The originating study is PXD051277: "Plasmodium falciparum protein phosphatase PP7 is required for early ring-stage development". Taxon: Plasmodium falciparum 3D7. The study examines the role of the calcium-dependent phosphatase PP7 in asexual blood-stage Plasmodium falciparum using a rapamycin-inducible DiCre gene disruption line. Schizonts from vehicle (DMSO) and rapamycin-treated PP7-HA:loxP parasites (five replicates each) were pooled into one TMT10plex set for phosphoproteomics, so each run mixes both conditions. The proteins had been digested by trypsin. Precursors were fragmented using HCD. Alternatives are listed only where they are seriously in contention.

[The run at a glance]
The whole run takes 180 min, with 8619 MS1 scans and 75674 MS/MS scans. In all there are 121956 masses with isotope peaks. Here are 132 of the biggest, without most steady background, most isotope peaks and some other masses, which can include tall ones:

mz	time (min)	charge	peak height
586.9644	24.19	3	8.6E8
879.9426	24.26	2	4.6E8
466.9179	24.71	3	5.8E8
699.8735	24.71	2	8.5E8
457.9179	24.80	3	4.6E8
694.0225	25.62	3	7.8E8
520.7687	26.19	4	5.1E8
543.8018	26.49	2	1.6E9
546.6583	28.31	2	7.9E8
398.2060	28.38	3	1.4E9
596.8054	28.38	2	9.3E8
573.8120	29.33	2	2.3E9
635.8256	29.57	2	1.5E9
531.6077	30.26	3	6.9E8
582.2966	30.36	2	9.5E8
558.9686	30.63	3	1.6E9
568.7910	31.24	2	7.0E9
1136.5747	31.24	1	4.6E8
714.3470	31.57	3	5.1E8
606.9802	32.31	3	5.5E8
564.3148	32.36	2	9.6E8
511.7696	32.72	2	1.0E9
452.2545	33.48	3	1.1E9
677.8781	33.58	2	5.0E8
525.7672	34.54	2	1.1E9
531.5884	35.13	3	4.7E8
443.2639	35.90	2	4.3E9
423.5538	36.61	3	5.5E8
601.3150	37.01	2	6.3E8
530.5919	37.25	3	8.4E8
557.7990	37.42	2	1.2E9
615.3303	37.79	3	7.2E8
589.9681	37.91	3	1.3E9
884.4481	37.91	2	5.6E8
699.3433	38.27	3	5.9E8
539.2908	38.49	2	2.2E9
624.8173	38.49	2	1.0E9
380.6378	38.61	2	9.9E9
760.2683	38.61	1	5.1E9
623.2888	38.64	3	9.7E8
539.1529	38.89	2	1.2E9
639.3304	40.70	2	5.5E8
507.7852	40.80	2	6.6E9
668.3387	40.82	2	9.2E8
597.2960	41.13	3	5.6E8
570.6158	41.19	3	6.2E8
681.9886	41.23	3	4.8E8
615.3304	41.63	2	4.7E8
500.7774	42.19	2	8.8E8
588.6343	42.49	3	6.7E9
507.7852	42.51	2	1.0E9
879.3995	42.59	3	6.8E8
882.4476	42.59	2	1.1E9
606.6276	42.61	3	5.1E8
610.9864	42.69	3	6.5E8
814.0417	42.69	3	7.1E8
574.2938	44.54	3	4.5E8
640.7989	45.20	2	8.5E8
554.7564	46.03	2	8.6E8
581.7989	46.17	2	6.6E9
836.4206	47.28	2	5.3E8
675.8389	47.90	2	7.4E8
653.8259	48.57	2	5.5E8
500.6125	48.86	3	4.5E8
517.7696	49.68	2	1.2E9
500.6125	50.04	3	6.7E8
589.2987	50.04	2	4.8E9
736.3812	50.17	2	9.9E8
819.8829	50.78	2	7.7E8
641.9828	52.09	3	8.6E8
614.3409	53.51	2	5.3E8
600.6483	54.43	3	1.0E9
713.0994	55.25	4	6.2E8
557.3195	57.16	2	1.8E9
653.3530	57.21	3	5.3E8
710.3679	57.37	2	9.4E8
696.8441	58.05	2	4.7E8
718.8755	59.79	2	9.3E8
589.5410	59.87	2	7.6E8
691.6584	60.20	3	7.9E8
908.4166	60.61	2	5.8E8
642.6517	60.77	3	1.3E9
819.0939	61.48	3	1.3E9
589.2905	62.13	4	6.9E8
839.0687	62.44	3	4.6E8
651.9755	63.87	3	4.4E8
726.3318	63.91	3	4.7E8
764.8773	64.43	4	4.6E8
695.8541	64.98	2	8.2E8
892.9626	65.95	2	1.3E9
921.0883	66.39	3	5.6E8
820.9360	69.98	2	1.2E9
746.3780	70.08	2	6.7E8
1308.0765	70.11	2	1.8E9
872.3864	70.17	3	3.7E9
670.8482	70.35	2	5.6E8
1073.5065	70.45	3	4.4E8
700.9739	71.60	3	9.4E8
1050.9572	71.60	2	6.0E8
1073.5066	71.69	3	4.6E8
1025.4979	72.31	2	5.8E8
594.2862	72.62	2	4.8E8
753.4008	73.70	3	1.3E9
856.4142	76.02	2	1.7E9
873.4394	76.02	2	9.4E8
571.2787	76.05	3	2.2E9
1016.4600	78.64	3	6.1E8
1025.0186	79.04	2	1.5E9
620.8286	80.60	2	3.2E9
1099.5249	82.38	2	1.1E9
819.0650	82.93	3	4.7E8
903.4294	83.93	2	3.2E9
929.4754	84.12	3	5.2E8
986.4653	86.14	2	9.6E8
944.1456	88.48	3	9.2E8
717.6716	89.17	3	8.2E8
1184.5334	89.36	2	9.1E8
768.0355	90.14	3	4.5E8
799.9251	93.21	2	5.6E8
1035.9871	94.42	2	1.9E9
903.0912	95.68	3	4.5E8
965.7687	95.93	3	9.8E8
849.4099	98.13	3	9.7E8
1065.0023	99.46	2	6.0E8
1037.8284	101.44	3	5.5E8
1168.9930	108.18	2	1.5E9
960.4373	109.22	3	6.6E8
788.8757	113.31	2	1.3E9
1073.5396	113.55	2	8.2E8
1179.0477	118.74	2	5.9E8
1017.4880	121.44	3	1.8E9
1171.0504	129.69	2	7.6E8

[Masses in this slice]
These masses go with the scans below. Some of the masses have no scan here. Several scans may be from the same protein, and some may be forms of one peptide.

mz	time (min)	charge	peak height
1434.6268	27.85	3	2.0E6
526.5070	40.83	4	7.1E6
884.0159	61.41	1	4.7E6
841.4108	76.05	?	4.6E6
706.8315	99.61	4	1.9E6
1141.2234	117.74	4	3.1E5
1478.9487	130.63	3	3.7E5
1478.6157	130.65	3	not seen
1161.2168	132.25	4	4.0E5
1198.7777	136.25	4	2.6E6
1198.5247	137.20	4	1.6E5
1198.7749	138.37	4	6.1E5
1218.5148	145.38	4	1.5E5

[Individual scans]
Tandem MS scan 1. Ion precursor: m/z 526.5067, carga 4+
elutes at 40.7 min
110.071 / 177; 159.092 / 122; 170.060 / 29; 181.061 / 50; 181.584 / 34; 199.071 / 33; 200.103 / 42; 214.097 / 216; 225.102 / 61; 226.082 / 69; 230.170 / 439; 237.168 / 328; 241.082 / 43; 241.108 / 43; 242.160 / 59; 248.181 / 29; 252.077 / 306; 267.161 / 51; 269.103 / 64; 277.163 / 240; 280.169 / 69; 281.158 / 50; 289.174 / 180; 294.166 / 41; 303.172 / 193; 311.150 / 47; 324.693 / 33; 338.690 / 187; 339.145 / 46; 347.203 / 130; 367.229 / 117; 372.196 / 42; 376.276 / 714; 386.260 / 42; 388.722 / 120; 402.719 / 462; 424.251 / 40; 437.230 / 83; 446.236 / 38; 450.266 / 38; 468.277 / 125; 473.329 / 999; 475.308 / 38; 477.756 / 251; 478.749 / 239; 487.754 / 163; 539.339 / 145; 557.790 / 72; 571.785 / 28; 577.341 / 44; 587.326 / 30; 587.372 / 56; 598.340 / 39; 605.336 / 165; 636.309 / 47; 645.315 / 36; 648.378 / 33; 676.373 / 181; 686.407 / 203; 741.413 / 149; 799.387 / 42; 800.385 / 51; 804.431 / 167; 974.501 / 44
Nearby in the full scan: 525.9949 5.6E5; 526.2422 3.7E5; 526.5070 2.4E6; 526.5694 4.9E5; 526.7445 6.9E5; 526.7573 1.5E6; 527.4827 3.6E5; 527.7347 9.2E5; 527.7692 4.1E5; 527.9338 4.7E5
Peak labels:
* 376.276 = y1
* 473.329 = y2
* 237.168 = y2 2+
* 587.372 = y3
* 367.229 = b1
* 468.277 = b2
* 605.336 = b3
* 303.172 = b3 2+
* 676.373 = b4
* 338.690 = b4 2+
* 804.431 = b5
* 402.719 = b5 2+
* 446.236 = b6 2+
* 557.790 = y7-H3PO4 2+
* 450.266 = b2-H2O
* 587.326 = b3-H2O
* 294.166 = b3-H2O 2+
* 437.230 = b6-H2O 2+
* 974.501 = b7-H3PO4
* 487.754 = b7-H3PO4 2+
* 645.315 = b9-H3PO4 2+
* 577.341 = a3
* 648.378 = a4
* 200.103 = internal-AQ
* 110.071 = imm. H
* 159.092 = imm. W
* 230.170 = tag ion
Top candidate: [+229.1629]-HTHAQST[+79.9663]WEENPK[+229.1629] - more likely than not, 65%; or [+229.1629]-HTHAQS[+79.9663]TWEENPK[+229.1629] - less likely, 35%
The fragments leave the site open.
From: Small subunit rRNA processing factor, putative (PF3D7_1207100, Q8I5X4)

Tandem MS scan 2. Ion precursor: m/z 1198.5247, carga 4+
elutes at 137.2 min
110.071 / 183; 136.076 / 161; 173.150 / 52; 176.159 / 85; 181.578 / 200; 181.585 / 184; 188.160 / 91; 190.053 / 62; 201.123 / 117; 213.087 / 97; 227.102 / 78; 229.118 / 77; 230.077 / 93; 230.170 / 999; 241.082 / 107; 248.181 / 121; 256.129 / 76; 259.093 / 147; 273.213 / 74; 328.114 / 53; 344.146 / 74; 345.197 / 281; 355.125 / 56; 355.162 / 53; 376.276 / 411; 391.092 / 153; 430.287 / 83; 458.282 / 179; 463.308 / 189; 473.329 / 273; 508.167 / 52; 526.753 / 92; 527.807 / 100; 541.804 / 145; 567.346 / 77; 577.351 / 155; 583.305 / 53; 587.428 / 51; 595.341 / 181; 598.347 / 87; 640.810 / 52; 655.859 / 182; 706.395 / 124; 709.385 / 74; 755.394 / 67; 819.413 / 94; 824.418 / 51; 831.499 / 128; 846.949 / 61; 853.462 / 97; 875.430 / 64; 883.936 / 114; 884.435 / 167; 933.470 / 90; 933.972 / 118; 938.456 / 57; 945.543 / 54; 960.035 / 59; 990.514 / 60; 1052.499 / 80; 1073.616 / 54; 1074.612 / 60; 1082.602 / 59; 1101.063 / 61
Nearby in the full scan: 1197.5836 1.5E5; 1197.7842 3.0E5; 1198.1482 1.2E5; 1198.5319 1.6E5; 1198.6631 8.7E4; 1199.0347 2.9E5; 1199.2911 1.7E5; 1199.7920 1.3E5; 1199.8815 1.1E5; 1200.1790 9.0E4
Peak labels:
* 376.276 = y1
* 463.308 = y2
* 577.351 = y3
* 706.395 = y4
* 853.462 = y5
* 587.428 = b1
* 831.499 = b3
* 945.543 = b4
* 1082.602 = b5
* 541.804 = b5 2+
* 598.347 = b6 2+
* 655.859 = b7 2+
* 819.413 = b10-H3PO4 2+
* 883.936 = b11-H3PO4 2+
* 933.470 = b12-H3PO4 2+
* 344.146 = internal-DDI
* 508.167 = internal-YNDD
* 110.071 = imm. H
* 136.076 = imm. Y
* 230.170 = tag ion
* 884.435 = b11-H3PO4 2+ M+1
* 933.972 = b12-H3PO4 2+ M+1
Top candidate: [+229.1629]-K[+229.1629]EDNHIDS[+79.9663]EEEVLYNDDIDLEEDQES[+79.9663]DTFENSK[+229.1629] - about even, 45%; or [+229.1629]-K[+229.1629]EDNHIDS[+79.9663]EEEVLY[+79.9663]NDDIDLEEDQESDTFENSK[+229.1629] - less likely, 30%; or [+229.1629]-K[+229.1629]EDNHIDS[+79.9663]EEEVLYNDDIDLEEDQESDT[+79.9663]FENSK[+229.1629] - less likely, 15%
The fragments leave the site open.
From: Small subunit rRNA processing factor, putative (PF3D7_1207100, Q8I5X4)

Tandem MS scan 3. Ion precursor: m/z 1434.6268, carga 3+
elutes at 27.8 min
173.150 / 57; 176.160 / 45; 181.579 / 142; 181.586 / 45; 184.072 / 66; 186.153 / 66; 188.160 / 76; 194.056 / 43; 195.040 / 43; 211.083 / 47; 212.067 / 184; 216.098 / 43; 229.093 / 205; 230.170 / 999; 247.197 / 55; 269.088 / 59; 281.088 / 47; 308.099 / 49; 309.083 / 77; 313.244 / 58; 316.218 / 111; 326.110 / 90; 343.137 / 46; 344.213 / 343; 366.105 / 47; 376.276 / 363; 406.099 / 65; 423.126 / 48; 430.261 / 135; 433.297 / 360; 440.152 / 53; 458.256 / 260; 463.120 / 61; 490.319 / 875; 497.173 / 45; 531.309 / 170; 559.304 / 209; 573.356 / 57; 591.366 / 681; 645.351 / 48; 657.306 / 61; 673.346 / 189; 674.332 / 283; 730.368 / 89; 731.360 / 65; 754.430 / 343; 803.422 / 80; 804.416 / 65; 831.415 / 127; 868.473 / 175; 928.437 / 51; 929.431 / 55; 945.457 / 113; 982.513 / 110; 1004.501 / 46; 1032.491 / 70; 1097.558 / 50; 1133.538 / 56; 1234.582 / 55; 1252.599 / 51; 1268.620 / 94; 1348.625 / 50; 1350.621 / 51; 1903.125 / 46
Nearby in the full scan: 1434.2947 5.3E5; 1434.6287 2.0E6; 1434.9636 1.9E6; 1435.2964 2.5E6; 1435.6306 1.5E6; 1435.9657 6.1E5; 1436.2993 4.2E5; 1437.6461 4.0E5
Peak labels: no assignments
Top candidate: unidentified

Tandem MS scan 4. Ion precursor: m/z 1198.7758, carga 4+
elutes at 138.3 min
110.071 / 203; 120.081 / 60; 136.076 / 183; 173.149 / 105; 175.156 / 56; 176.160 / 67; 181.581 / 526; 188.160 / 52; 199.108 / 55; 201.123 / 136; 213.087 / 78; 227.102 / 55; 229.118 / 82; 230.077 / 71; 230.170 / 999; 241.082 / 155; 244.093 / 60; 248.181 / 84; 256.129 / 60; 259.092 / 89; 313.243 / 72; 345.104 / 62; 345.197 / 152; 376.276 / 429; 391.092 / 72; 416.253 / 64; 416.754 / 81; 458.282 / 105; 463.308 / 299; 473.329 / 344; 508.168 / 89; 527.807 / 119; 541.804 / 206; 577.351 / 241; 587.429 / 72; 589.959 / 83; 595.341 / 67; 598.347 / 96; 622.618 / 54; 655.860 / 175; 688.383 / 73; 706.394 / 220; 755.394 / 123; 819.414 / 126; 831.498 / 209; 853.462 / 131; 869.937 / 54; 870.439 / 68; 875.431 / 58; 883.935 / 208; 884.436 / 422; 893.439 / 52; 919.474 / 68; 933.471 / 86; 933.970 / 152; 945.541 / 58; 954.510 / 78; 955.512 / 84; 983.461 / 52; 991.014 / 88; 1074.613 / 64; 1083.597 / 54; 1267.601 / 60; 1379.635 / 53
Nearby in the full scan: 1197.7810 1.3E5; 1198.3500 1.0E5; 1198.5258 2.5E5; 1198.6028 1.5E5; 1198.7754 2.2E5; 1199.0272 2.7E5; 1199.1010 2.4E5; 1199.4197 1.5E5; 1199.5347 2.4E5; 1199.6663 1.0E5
Peak labels:
* 376.276 = y1
* 463.308 = y2
* 577.351 = y3
* 706.394 = y4
* 853.462 = y5
* 954.510 = y6
* 587.429 = b1
* 831.498 = b3
* 416.253 = b3 2+
* 945.541 = b4
* 541.804 = b5 2+
* 598.347 = b6 2+
* 655.860 = b7 2+
* 688.383 = y4-H2O
* 1267.601 = y9-H3PO4
* 819.414 = b10-H3PO4 2+
* 883.935 = b11-H3PO4 2+
* 933.471 = b12-H3PO4 2+
* 345.104 = internal-NDD
* 508.168 = internal-YNDD
* 110.071 = imm. H
* 120.081 = imm. F
* 136.076 = imm. Y
* 230.170 = tag ion
* 416.754 = b3 2+ M+1
* 884.436 = b11-H3PO4 2+ M+1
* 933.970 = b12-H3PO4 2+ M+1
* 955.512 = y6 M+1
Top candidate: [+229.1629]-K[+229.1629]EDNHIDS[+79.9663]EEEVLYNDDIDLEEDQES[+79.9663]DTFENSK[+229.1629] with an M+1 precursor - more likely than not, 75%; or [+229.1629]-K[+229.1629]EDNHIDS[+79.9663]EEEVLY[+79.9663]NDDIDLEEDQESDTFENSK[+229.1629] with an M+1 precursor - less likely, 20%
The fragments leave the site open.
From: Small subunit rRNA processing factor, putative (PF3D7_1207100, Q8I5X4)

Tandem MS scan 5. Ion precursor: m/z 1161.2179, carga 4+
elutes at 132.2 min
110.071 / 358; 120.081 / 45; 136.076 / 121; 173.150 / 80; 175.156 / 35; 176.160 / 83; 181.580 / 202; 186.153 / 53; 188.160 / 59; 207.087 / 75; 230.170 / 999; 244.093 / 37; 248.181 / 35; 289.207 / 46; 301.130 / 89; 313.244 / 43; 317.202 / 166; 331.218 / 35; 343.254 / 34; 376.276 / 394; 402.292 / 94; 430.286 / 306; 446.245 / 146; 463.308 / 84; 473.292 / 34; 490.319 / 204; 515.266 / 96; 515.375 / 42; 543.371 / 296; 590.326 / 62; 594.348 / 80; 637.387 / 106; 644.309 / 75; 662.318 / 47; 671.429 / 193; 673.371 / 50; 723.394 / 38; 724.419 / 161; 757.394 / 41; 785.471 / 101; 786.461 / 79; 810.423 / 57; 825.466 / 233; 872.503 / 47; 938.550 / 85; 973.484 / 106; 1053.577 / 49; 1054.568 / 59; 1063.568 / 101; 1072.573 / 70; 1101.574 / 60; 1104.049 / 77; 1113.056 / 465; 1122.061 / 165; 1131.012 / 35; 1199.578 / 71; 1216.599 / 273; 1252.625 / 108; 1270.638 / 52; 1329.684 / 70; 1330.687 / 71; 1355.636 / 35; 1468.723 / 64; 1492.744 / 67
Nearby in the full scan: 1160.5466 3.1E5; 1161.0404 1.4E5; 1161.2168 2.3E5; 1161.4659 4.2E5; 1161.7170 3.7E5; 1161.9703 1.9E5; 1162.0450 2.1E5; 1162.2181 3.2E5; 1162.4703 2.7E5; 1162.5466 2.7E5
Peak labels:
* 376.276 = y1
* 490.319 = y2
* 637.387 = y3
* 724.419 = y4
* 825.466 = y5
* 938.550 = y6
* 1053.577 = y7
* 317.202 = b1
* 430.286 = b2
* 543.371 = b3
* 671.429 = b4
* 785.471 = b5
* 872.503 = b6
* 1101.574 = b8
* 1216.599 = b9
* 1329.684 = b10
* 1492.744 = b11
* 473.292 = y2-NH3
* 1199.578 = b9-NH3
* 289.207 = a1
* 402.292 = a2
* 515.375 = a3
* 244.093 = internal-NE
* 301.130 = internal-YH
* 110.071 = imm. H
* 120.081 = imm. F
* 136.076 = imm. Y
* 230.170 = tag ion
* 1330.687 = b10 M+1
Top candidate: [+229.1629]-SLIQNSNDDIYHS[+79.9663]S[+79.9663]DNFDET[+79.9663]HS[+79.9663]YNNEDITSFNK[+229.1629] - less likely, 30%; or [+229.1629]-SLIQNSNDDIYHS[+79.9663]S[+79.9663]DNFDETHS[+79.9663]Y[+79.9663]NNEDITSFNK[+229.1629] - less likely, 20%; or [+229.1629]-SLIQNSNDDIYHS[+79.9663]SDNFDET[+79.9663]HS[+79.9663]Y[+79.9663]NNEDITSFNK[+229.1629] - less likely, 15%; or [+229.1629]-SLIQNSNDDIYHS[+79.9663]S[+79.9663]DNFDET[+79.9663]HSY[+79.9663]NNEDITSFNK[+229.1629] - less likely, 15%
The fragments leave the site open.
From: Small subunit rRNA processing factor, putative (PF3D7_1207100, Q8I5X4), if the peptide is right

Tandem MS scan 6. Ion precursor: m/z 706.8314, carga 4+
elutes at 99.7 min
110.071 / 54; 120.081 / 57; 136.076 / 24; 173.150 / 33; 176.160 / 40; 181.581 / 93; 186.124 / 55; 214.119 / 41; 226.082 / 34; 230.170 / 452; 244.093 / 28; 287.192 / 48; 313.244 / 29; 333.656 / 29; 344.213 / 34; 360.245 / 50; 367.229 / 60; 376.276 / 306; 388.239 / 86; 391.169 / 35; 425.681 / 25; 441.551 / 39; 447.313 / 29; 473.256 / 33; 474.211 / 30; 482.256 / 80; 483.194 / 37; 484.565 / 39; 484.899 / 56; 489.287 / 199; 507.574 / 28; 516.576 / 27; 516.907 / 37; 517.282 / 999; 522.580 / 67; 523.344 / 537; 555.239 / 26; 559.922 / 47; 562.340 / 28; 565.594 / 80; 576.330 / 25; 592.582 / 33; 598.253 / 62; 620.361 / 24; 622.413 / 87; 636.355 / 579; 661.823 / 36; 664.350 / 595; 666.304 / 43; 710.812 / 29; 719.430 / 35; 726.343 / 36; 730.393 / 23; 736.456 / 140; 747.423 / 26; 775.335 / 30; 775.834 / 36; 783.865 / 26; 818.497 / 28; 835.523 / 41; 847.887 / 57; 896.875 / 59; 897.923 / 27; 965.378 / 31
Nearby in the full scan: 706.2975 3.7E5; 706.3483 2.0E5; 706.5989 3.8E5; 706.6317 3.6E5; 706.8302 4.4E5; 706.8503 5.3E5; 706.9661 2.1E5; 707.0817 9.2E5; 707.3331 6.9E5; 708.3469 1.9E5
Peak labels:
* 376.276 = y1
* 523.344 = y2
* 622.413 = y3
* 736.456 = y4
* 835.523 = y5
* 367.229 = b1
* 482.256 = b2
* 719.430 = y4-NH3
* 818.497 = y5-NH3
* 666.304 = b4-H3PO4
* 333.656 = b4-H3PO4 2+
* 391.169 = b5-H3PO4 2+
* 710.812 = b8-H3PO4 2+
* 775.335 = b9-H3PO4 2+
* 896.875 = b11-H3PO4 2+
* 730.393 = internal-K[+229.1629]ENE
* 110.071 = imm. H
* 120.081 = imm. F
* 230.170 = tag ion
* 775.834 = b9-H3PO4 2+ M+1
Top candidate: [+229.1629]-HDS[+79.9663]DDS[+79.9663]DK[+229.1629]ENEVVNVFK[+229.1629] - almost certain, 99%
From: Small subunit rRNA processing factor, putative (PF3D7_1207100, Q8I5X4)

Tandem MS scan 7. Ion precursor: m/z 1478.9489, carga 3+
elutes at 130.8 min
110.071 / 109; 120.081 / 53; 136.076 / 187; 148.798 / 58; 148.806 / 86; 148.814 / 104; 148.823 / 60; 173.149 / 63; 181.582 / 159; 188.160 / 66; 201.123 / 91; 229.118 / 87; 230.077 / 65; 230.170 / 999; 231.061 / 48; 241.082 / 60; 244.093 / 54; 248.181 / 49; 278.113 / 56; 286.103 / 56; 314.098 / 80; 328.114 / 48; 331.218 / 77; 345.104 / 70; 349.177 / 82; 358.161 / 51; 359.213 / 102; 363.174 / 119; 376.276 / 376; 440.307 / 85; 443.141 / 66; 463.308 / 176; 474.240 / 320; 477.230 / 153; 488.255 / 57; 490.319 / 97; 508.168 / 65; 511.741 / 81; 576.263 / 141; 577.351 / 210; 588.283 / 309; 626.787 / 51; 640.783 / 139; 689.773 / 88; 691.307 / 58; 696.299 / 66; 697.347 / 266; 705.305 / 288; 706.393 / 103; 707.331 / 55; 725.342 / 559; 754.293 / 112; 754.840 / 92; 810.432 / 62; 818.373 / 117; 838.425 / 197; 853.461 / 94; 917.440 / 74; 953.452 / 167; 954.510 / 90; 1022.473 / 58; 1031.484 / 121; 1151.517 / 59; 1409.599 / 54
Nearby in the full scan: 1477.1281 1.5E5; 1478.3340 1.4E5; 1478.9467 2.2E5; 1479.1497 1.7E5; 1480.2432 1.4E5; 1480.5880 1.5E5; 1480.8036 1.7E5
Peak labels:
* 376.276 = y1
* 463.308 = y2
* 577.351 = y3
* 706.393 = y4
* 853.461 = y5
* 954.510 = y6
* 359.213 = b1
* 474.240 = b2
* 588.283 = b3
* 725.342 = b4
* 363.174 = b4 2+
* 838.425 = b5
* 953.452 = b6
* 477.230 = b6 2+
* 689.773 = b9 2+
* 754.293 = b10 2+
* 707.331 = b4-H2O
* 1022.473 = b7-H3PO4
* 511.741 = b7-H3PO4 2+
* 1151.517 = b8-H3PO4
* 576.263 = b8-H3PO4 2+
* 640.783 = b9-H3PO4 2+
* 1409.599 = b10-H3PO4
* 705.305 = b10-H3PO4 2+
* 754.840 = b11-H3PO4 2+
* 331.218 = a1
* 697.347 = a4
* 810.432 = a5
* 201.123 = internal-ID-CO
* 229.118 = internal-ID
* 230.077 = internal-DN
* 231.061 = internal-DD
* 244.093 = internal-DQ
* 278.113 = internal-YN
* 345.104 = internal-NDD
* 358.161 = internal-EEV
* 508.168 = internal-YNDD
* 110.071 = imm. H
* 120.081 = imm. F
* 136.076 = imm. Y
* 230.170 = tag ion
Top candidate: [+229.1629]-EDNHIDS[+79.9663]EEEVLYNDDIDLEEDQES[+79.9663]DTFENSK[+229.1629] with an M+1 precursor - highly likely, 85%; or [+229.1629]-EDNHIDS[+79.9663]EEEVLY[+79.9663]NDDIDLEEDQESDTFENSK[+229.1629] with an M+1 precursor - less likely, 10%
The fragments leave the site open.
From: Small subunit rRNA processing factor, putative (PF3D7_1207100, Q8I5X4)

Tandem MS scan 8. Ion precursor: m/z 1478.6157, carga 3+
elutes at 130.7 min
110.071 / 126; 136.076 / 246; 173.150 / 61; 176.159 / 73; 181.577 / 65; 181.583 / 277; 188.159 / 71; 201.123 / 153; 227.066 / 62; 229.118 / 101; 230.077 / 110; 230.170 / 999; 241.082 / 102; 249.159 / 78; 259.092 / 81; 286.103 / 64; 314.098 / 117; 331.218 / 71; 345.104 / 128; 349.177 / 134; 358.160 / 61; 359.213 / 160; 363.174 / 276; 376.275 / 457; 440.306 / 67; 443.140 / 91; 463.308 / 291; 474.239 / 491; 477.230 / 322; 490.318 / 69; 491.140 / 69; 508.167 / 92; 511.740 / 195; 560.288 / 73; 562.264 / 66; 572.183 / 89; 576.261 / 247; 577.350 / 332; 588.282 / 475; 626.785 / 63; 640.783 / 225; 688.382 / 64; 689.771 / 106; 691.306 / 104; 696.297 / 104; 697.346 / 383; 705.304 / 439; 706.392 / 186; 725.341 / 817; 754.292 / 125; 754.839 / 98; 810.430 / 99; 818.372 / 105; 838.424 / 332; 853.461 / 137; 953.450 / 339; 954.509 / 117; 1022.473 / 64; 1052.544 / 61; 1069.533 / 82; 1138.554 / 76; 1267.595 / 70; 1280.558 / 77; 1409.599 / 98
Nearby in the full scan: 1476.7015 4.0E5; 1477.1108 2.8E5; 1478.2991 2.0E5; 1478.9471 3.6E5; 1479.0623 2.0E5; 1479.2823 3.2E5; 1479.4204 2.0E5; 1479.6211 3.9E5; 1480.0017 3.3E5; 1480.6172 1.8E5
Peak labels:
* 376.275 = y1
* 463.308 = y2
* 577.350 = y3
* 706.392 = y4
* 853.461 = y5
* 954.509 = y6
* 1069.533 = y7
* 359.213 = b1
* 474.239 = b2
* 588.282 = b3
* 725.341 = b4
* 363.174 = b4 2+
* 838.424 = b5
* 953.450 = b6
* 477.230 = b6 2+
* 689.771 = b9 2+
* 754.292 = b10 2+
* 688.382 = y4-H2O
* 1138.554 = y8-H3PO4
* 1267.595 = y9-H3PO4
* 1022.473 = b7-H3PO4
* 511.740 = b7-H3PO4 2+
* 576.261 = b8-H3PO4 2+
* 1280.558 = b9-H3PO4
* 640.783 = b9-H3PO4 2+
* 1409.599 = b10-H3PO4
* 705.304 = b10-H3PO4 2+
* 754.839 = b11-H3PO4 2+
* 331.218 = a1
* 560.288 = a3
* 697.346 = a4
* 810.430 = a5
* 201.123 = internal-ID-CO
* 229.118 = internal-ID
* 230.077 = internal-DN
* 241.082 = internal-EE-H2O
* 259.092 = internal-EE
* 345.104 = internal-NDD
* 358.160 = internal-EEV
* 508.167 = internal-YNDD
* 110.071 = imm. H
* 136.076 = imm. Y
* 230.170 = tag ion
Top candidate: [+229.1629]-EDNHIDS[+79.9663]EEEVLYNDDIDLEEDQES[+79.9663]DTFENSK[+229.1629] - highly likely, 85%; or [+229.1629]-EDNHIDS[+79.9663]EEEVLY[+79.9663]NDDIDLEEDQESDTFENSK[+229.1629] - less likely, 10%
The fragments leave the site open.
From: Small subunit rRNA processing factor, putative (PF3D7_1207100, Q8I5X4)

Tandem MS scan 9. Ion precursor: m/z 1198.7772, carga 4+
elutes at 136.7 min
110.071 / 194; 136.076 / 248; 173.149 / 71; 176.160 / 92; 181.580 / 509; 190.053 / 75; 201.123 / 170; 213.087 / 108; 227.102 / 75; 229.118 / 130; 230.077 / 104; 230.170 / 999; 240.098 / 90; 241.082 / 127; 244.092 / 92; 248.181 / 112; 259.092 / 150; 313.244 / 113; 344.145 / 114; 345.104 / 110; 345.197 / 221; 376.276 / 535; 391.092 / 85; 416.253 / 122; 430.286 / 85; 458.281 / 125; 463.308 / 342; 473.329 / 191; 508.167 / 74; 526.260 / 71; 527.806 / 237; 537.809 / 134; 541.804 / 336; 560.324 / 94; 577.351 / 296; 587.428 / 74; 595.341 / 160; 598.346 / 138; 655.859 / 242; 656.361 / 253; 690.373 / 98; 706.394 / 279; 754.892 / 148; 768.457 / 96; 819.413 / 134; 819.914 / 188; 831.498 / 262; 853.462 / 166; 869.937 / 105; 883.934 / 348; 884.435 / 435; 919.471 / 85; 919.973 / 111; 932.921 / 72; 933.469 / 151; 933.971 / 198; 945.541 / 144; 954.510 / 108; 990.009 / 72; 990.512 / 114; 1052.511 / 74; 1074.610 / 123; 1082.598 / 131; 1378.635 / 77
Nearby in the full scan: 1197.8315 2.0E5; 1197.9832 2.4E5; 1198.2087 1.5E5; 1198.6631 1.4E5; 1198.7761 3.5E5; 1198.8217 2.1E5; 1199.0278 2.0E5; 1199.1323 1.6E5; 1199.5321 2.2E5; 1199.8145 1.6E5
Peak labels:
* 376.276 = y1
* 463.308 = y2
* 577.351 = y3
* 706.394 = y4
* 853.462 = y5
* 954.510 = y6
* 587.428 = b1
* 831.498 = b3
* 416.253 = b3 2+
* 945.541 = b4
* 1082.598 = b5
* 541.804 = b5 2+
* 598.346 = b6 2+
* 655.859 = b7 2+
* 932.921 = b11 2+
* 560.324 = y3-NH3
* 1052.511 = y7-NH3
* 690.373 = b8-H3PO4 2+
* 754.892 = b9-H3PO4 2+
* 819.413 = b10-H3PO4 2+
* 883.934 = b11-H3PO4 2+
* 933.469 = b12-H3PO4 2+
* 990.009 = b13-H3PO4 2+
* 201.123 = internal-ID-CO
* 229.118 = internal-ID
* 230.077 = internal-DN
* 241.082 = internal-EE-H2O
* 244.092 = internal-DQ
* 259.092 = internal-EE
* 344.145 = internal-DDI
* 345.104 = internal-NDD
* 508.167 = internal-YNDD
* 110.071 = imm. H
* 136.076 = imm. Y
* 230.170 = tag ion
* 656.361 = b7 2+ M+1
* 819.914 = b10-H3PO4 2+ M+1
* 884.435 = b11-H3PO4 2+ M+1
* 933.971 = b12-H3PO4 2+ M+1
* 990.512 = b13-H3PO4 2+ M+1
Top candidate: [+229.1629]-K[+229.1629]EDNHIDS[+79.9663]EEEVLYNDDIDLEEDQES[+79.9663]DTFENSK[+229.1629] with an M+1 precursor - about even, 60%; or [+229.1629]-K[+229.1629]EDNHIDS[+79.9663]EEEVLY[+79.9663]NDDIDLEEDQESDTFENSK[+229.1629] with an M+1 precursor - about even, 40%
The fragments leave the site open.
From: Small subunit rRNA processing factor, putative (PF3D7_1207100, Q8I5X4)

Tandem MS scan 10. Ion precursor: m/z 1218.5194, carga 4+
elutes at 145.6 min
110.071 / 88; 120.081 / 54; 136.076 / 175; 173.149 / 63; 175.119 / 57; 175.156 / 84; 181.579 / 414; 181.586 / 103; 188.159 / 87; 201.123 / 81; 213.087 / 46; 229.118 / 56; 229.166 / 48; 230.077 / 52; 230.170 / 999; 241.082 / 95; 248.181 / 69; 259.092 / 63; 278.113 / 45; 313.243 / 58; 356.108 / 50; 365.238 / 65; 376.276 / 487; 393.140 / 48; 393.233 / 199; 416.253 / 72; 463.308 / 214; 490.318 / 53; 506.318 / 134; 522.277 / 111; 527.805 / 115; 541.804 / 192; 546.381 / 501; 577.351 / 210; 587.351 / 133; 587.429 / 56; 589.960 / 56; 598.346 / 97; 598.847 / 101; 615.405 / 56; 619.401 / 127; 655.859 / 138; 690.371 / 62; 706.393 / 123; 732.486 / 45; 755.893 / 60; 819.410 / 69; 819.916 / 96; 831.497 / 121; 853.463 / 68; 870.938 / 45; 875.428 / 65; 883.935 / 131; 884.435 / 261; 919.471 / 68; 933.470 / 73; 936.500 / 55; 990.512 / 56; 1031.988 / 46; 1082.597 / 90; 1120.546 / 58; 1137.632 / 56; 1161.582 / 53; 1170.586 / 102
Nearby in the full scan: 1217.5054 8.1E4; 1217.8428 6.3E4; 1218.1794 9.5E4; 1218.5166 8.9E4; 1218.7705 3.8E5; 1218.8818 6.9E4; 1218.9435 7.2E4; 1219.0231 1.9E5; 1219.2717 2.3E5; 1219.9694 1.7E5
Relative to scan 8, the neutral mass is about 437.22 Da heavier. The peaks in common include that scan's y1, y2, y3, y4 and y5.
Peak labels:
* 376.276 = y1
* 463.308 = y2
* 577.351 = y3
* 706.393 = y4
* 853.463 = y5
* 587.429 = b1
* 831.497 = b3
* 416.253 = b3 2+
* 1082.597 = b5
* 541.804 = b5 2+
* 598.346 = b6 2+
* 655.859 = b7 2+
* 936.500 = y6-H3PO4
* 690.371 = b8-H3PO4 2+
* 819.410 = b10-H3PO4 2+
* 883.935 = b11-H3PO4 2+
* 933.470 = b12-H3PO4 2+
* 393.140 = internal-YND
* 110.071 = imm. H
* 120.081 = imm. F
* 136.076 = imm. Y
* 230.170 = tag ion
* 598.847 = b6 2+ M+1
* 819.916 = b10-H3PO4 2+ M+1
* 884.435 = b11-H3PO4 2+ M+1
Top candidate: [+229.1629]-K[+229.1629]EDNHIDS[+79.9663]EEEVLYNDDIDLEEDQES[+79.9663]DT[+79.9663]FENSK[+229.1629] - more likely than not, 75%; or [+229.1629]-K[+229.1629]EDNHIDS[+79.9663]EEEVLY[+79.9663]NDDIDLEEDQESDT[+79.9663]FENSK[+229.1629] - less likely, 15%; or [+229.1629]-K[+229.1629]EDNHIDS[+79.9663]EEEVLY[+79.9663]NDDIDLEEDQES[+79.9663]DTFENSK[+229.1629] - less likely, 5%
The fragments leave the site open.
From: Small subunit rRNA processing factor, putative (PF3D7_1207100, Q8I5X4)

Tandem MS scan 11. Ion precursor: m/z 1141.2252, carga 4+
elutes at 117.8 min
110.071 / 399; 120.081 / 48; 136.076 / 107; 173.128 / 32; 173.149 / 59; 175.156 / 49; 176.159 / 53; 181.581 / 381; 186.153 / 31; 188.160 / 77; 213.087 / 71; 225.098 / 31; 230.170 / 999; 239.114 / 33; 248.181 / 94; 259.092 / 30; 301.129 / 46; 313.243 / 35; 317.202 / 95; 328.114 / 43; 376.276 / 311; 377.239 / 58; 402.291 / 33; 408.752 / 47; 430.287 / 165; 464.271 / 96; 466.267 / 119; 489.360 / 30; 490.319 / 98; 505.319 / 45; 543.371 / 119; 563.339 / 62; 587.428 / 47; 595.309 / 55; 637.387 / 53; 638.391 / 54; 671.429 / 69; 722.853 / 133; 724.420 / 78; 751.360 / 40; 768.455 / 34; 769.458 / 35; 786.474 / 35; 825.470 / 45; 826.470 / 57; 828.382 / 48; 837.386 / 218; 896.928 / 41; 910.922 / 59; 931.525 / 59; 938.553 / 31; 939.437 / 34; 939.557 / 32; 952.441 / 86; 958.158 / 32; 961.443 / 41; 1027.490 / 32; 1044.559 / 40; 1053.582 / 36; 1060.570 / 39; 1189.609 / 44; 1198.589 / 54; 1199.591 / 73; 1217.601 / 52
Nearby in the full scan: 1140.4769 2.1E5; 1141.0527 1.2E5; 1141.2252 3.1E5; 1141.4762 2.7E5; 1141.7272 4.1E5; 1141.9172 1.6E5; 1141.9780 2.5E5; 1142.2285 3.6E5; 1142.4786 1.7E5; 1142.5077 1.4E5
Peak labels:
* 376.276 = y1
* 490.319 = y2
* 637.387 = y3
* 724.420 = y4
* 825.470 = y5
* 938.553 = y6
* 1053.582 = y7
* 317.202 = b1
* 430.287 = b2
* 543.371 = b3
* 671.429 = b4
* 1198.589 = b9-H3PO4
* 402.291 = a2
* 110.071 = imm. H
* 120.081 = imm. F
* 136.076 = imm. Y
* 230.170 = tag ion
* 939.557 = y6 M+1
* 1199.591 = b9-H3PO4 M+1
Top candidate: [+229.1629]-SLIQNS[+79.9663]NDDIYHSS[+79.9663]DNFDETHS[+79.9663]YNNEDITSFNK[+229.1629] - less likely, 10%; or [+229.1629]-SLIQNS[+79.9663]NDDIYHS[+79.9663]SDNFDETHS[+79.9663]YNNEDITSFNK[+229.1629] - less likely, 10%; or [+229.1629]-SLIQNS[+79.9663]NDDIYHS[+79.9663]S[+79.9663]DNFDETHSYNNEDITSFNK[+229.1629] - less likely, 5%; or [+229.1629]-SLIQNS[+79.9663]NDDIY[+79.9663]HSSDNFDETHS[+79.9663]YNNEDITSFNK[+229.1629] - less likely, 5%
The fragments leave the site open.
From: Small subunit rRNA processing factor, putative (PF3D7_1207100, Q8I5X4), if the peptide is right

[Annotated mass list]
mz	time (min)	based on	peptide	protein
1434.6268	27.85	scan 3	unknown	-
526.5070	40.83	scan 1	[+229.1629]-HTHAQST[+79.9663]WEENPK[+229.1629] (site uncertain)	Small subunit rRNA processing factor, putative (Q8I5X4)
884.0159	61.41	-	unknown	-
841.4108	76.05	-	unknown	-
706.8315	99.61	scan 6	[+229.1629]-HDS[+79.9663]DDS[+79.9663]DK[+229.1629]ENEVVNVFK[+229.1629]	Small subunit rRNA processing factor, putative (Q8I5X4)
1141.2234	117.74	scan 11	[+229.1629]-SLIQNS[+79.9663]NDDIYHSS[+79.9663]DNFDETHS[+79.9663]YNNEDITSFNK[+229.1629] (only a guess)	Small subunit rRNA processing factor, putative (Q8I5X4), if the peptide is right
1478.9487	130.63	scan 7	[+229.1629]-EDNHIDS[+79.9663]EEEVLYNDDIDLEEDQES[+79.9663]DTFENSK[+229.1629] with an M+1 precursor (site uncertain)	Small subunit rRNA processing factor, putative (Q8I5X4)
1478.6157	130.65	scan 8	[+229.1629]-EDNHIDS[+79.9663]EEEVLYNDDIDLEEDQES[+79.9663]DTFENSK[+229.1629] (site uncertain)	Small subunit rRNA processing factor, putative (Q8I5X4)
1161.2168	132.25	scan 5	[+229.1629]-SLIQNSNDDIYHS[+79.9663]S[+79.9663]DNFDET[+79.9663]HS[+79.9663]YNNEDITSFNK[+229.1629] (only a guess)	Small subunit rRNA processing factor, putative (Q8I5X4), if the peptide is right
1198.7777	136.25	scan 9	[+229.1629]-K[+229.1629]EDNHIDS[+79.9663]EEEVLYNDDIDLEEDQES[+79.9663]DTFENSK[+229.1629] with an M+1 precursor (site uncertain)	Small subunit rRNA processing factor, putative (Q8I5X4)
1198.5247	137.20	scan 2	[+229.1629]-K[+229.1629]EDNHIDS[+79.9663]EEEVLYNDDIDLEEDQES[+79.9663]DTFENSK[+229.1629] (site uncertain)	Small subunit rRNA processing factor, putative (Q8I5X4)
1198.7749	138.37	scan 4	[+229.1629]-K[+229.1629]EDNHIDS[+79.9663]EEEVLYNDDIDLEEDQES[+79.9663]DTFENSK[+229.1629] with an M+1 precursor (site uncertain)	Small subunit rRNA processing factor, putative (Q8I5X4)
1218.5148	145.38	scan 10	[+229.1629]-K[+229.1629]EDNHIDS[+79.9663]EEEVLYNDDIDLEEDQES[+79.9663]DT[+79.9663]FENSK[+229.1629] (site uncertain)	Small subunit rRNA processing factor, putative (Q8I5X4)

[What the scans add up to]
- Scans 1, 2, 4, 6, 7, 8, 9 and 10: 4 peptides of Small subunit rRNA processing factor, putative (PF3D7_1207100, Q8I5X4). These scans cover residues 113-145, 517-529 and 706-722 of its 840 residues. Scans 5 and 11 may belong here too.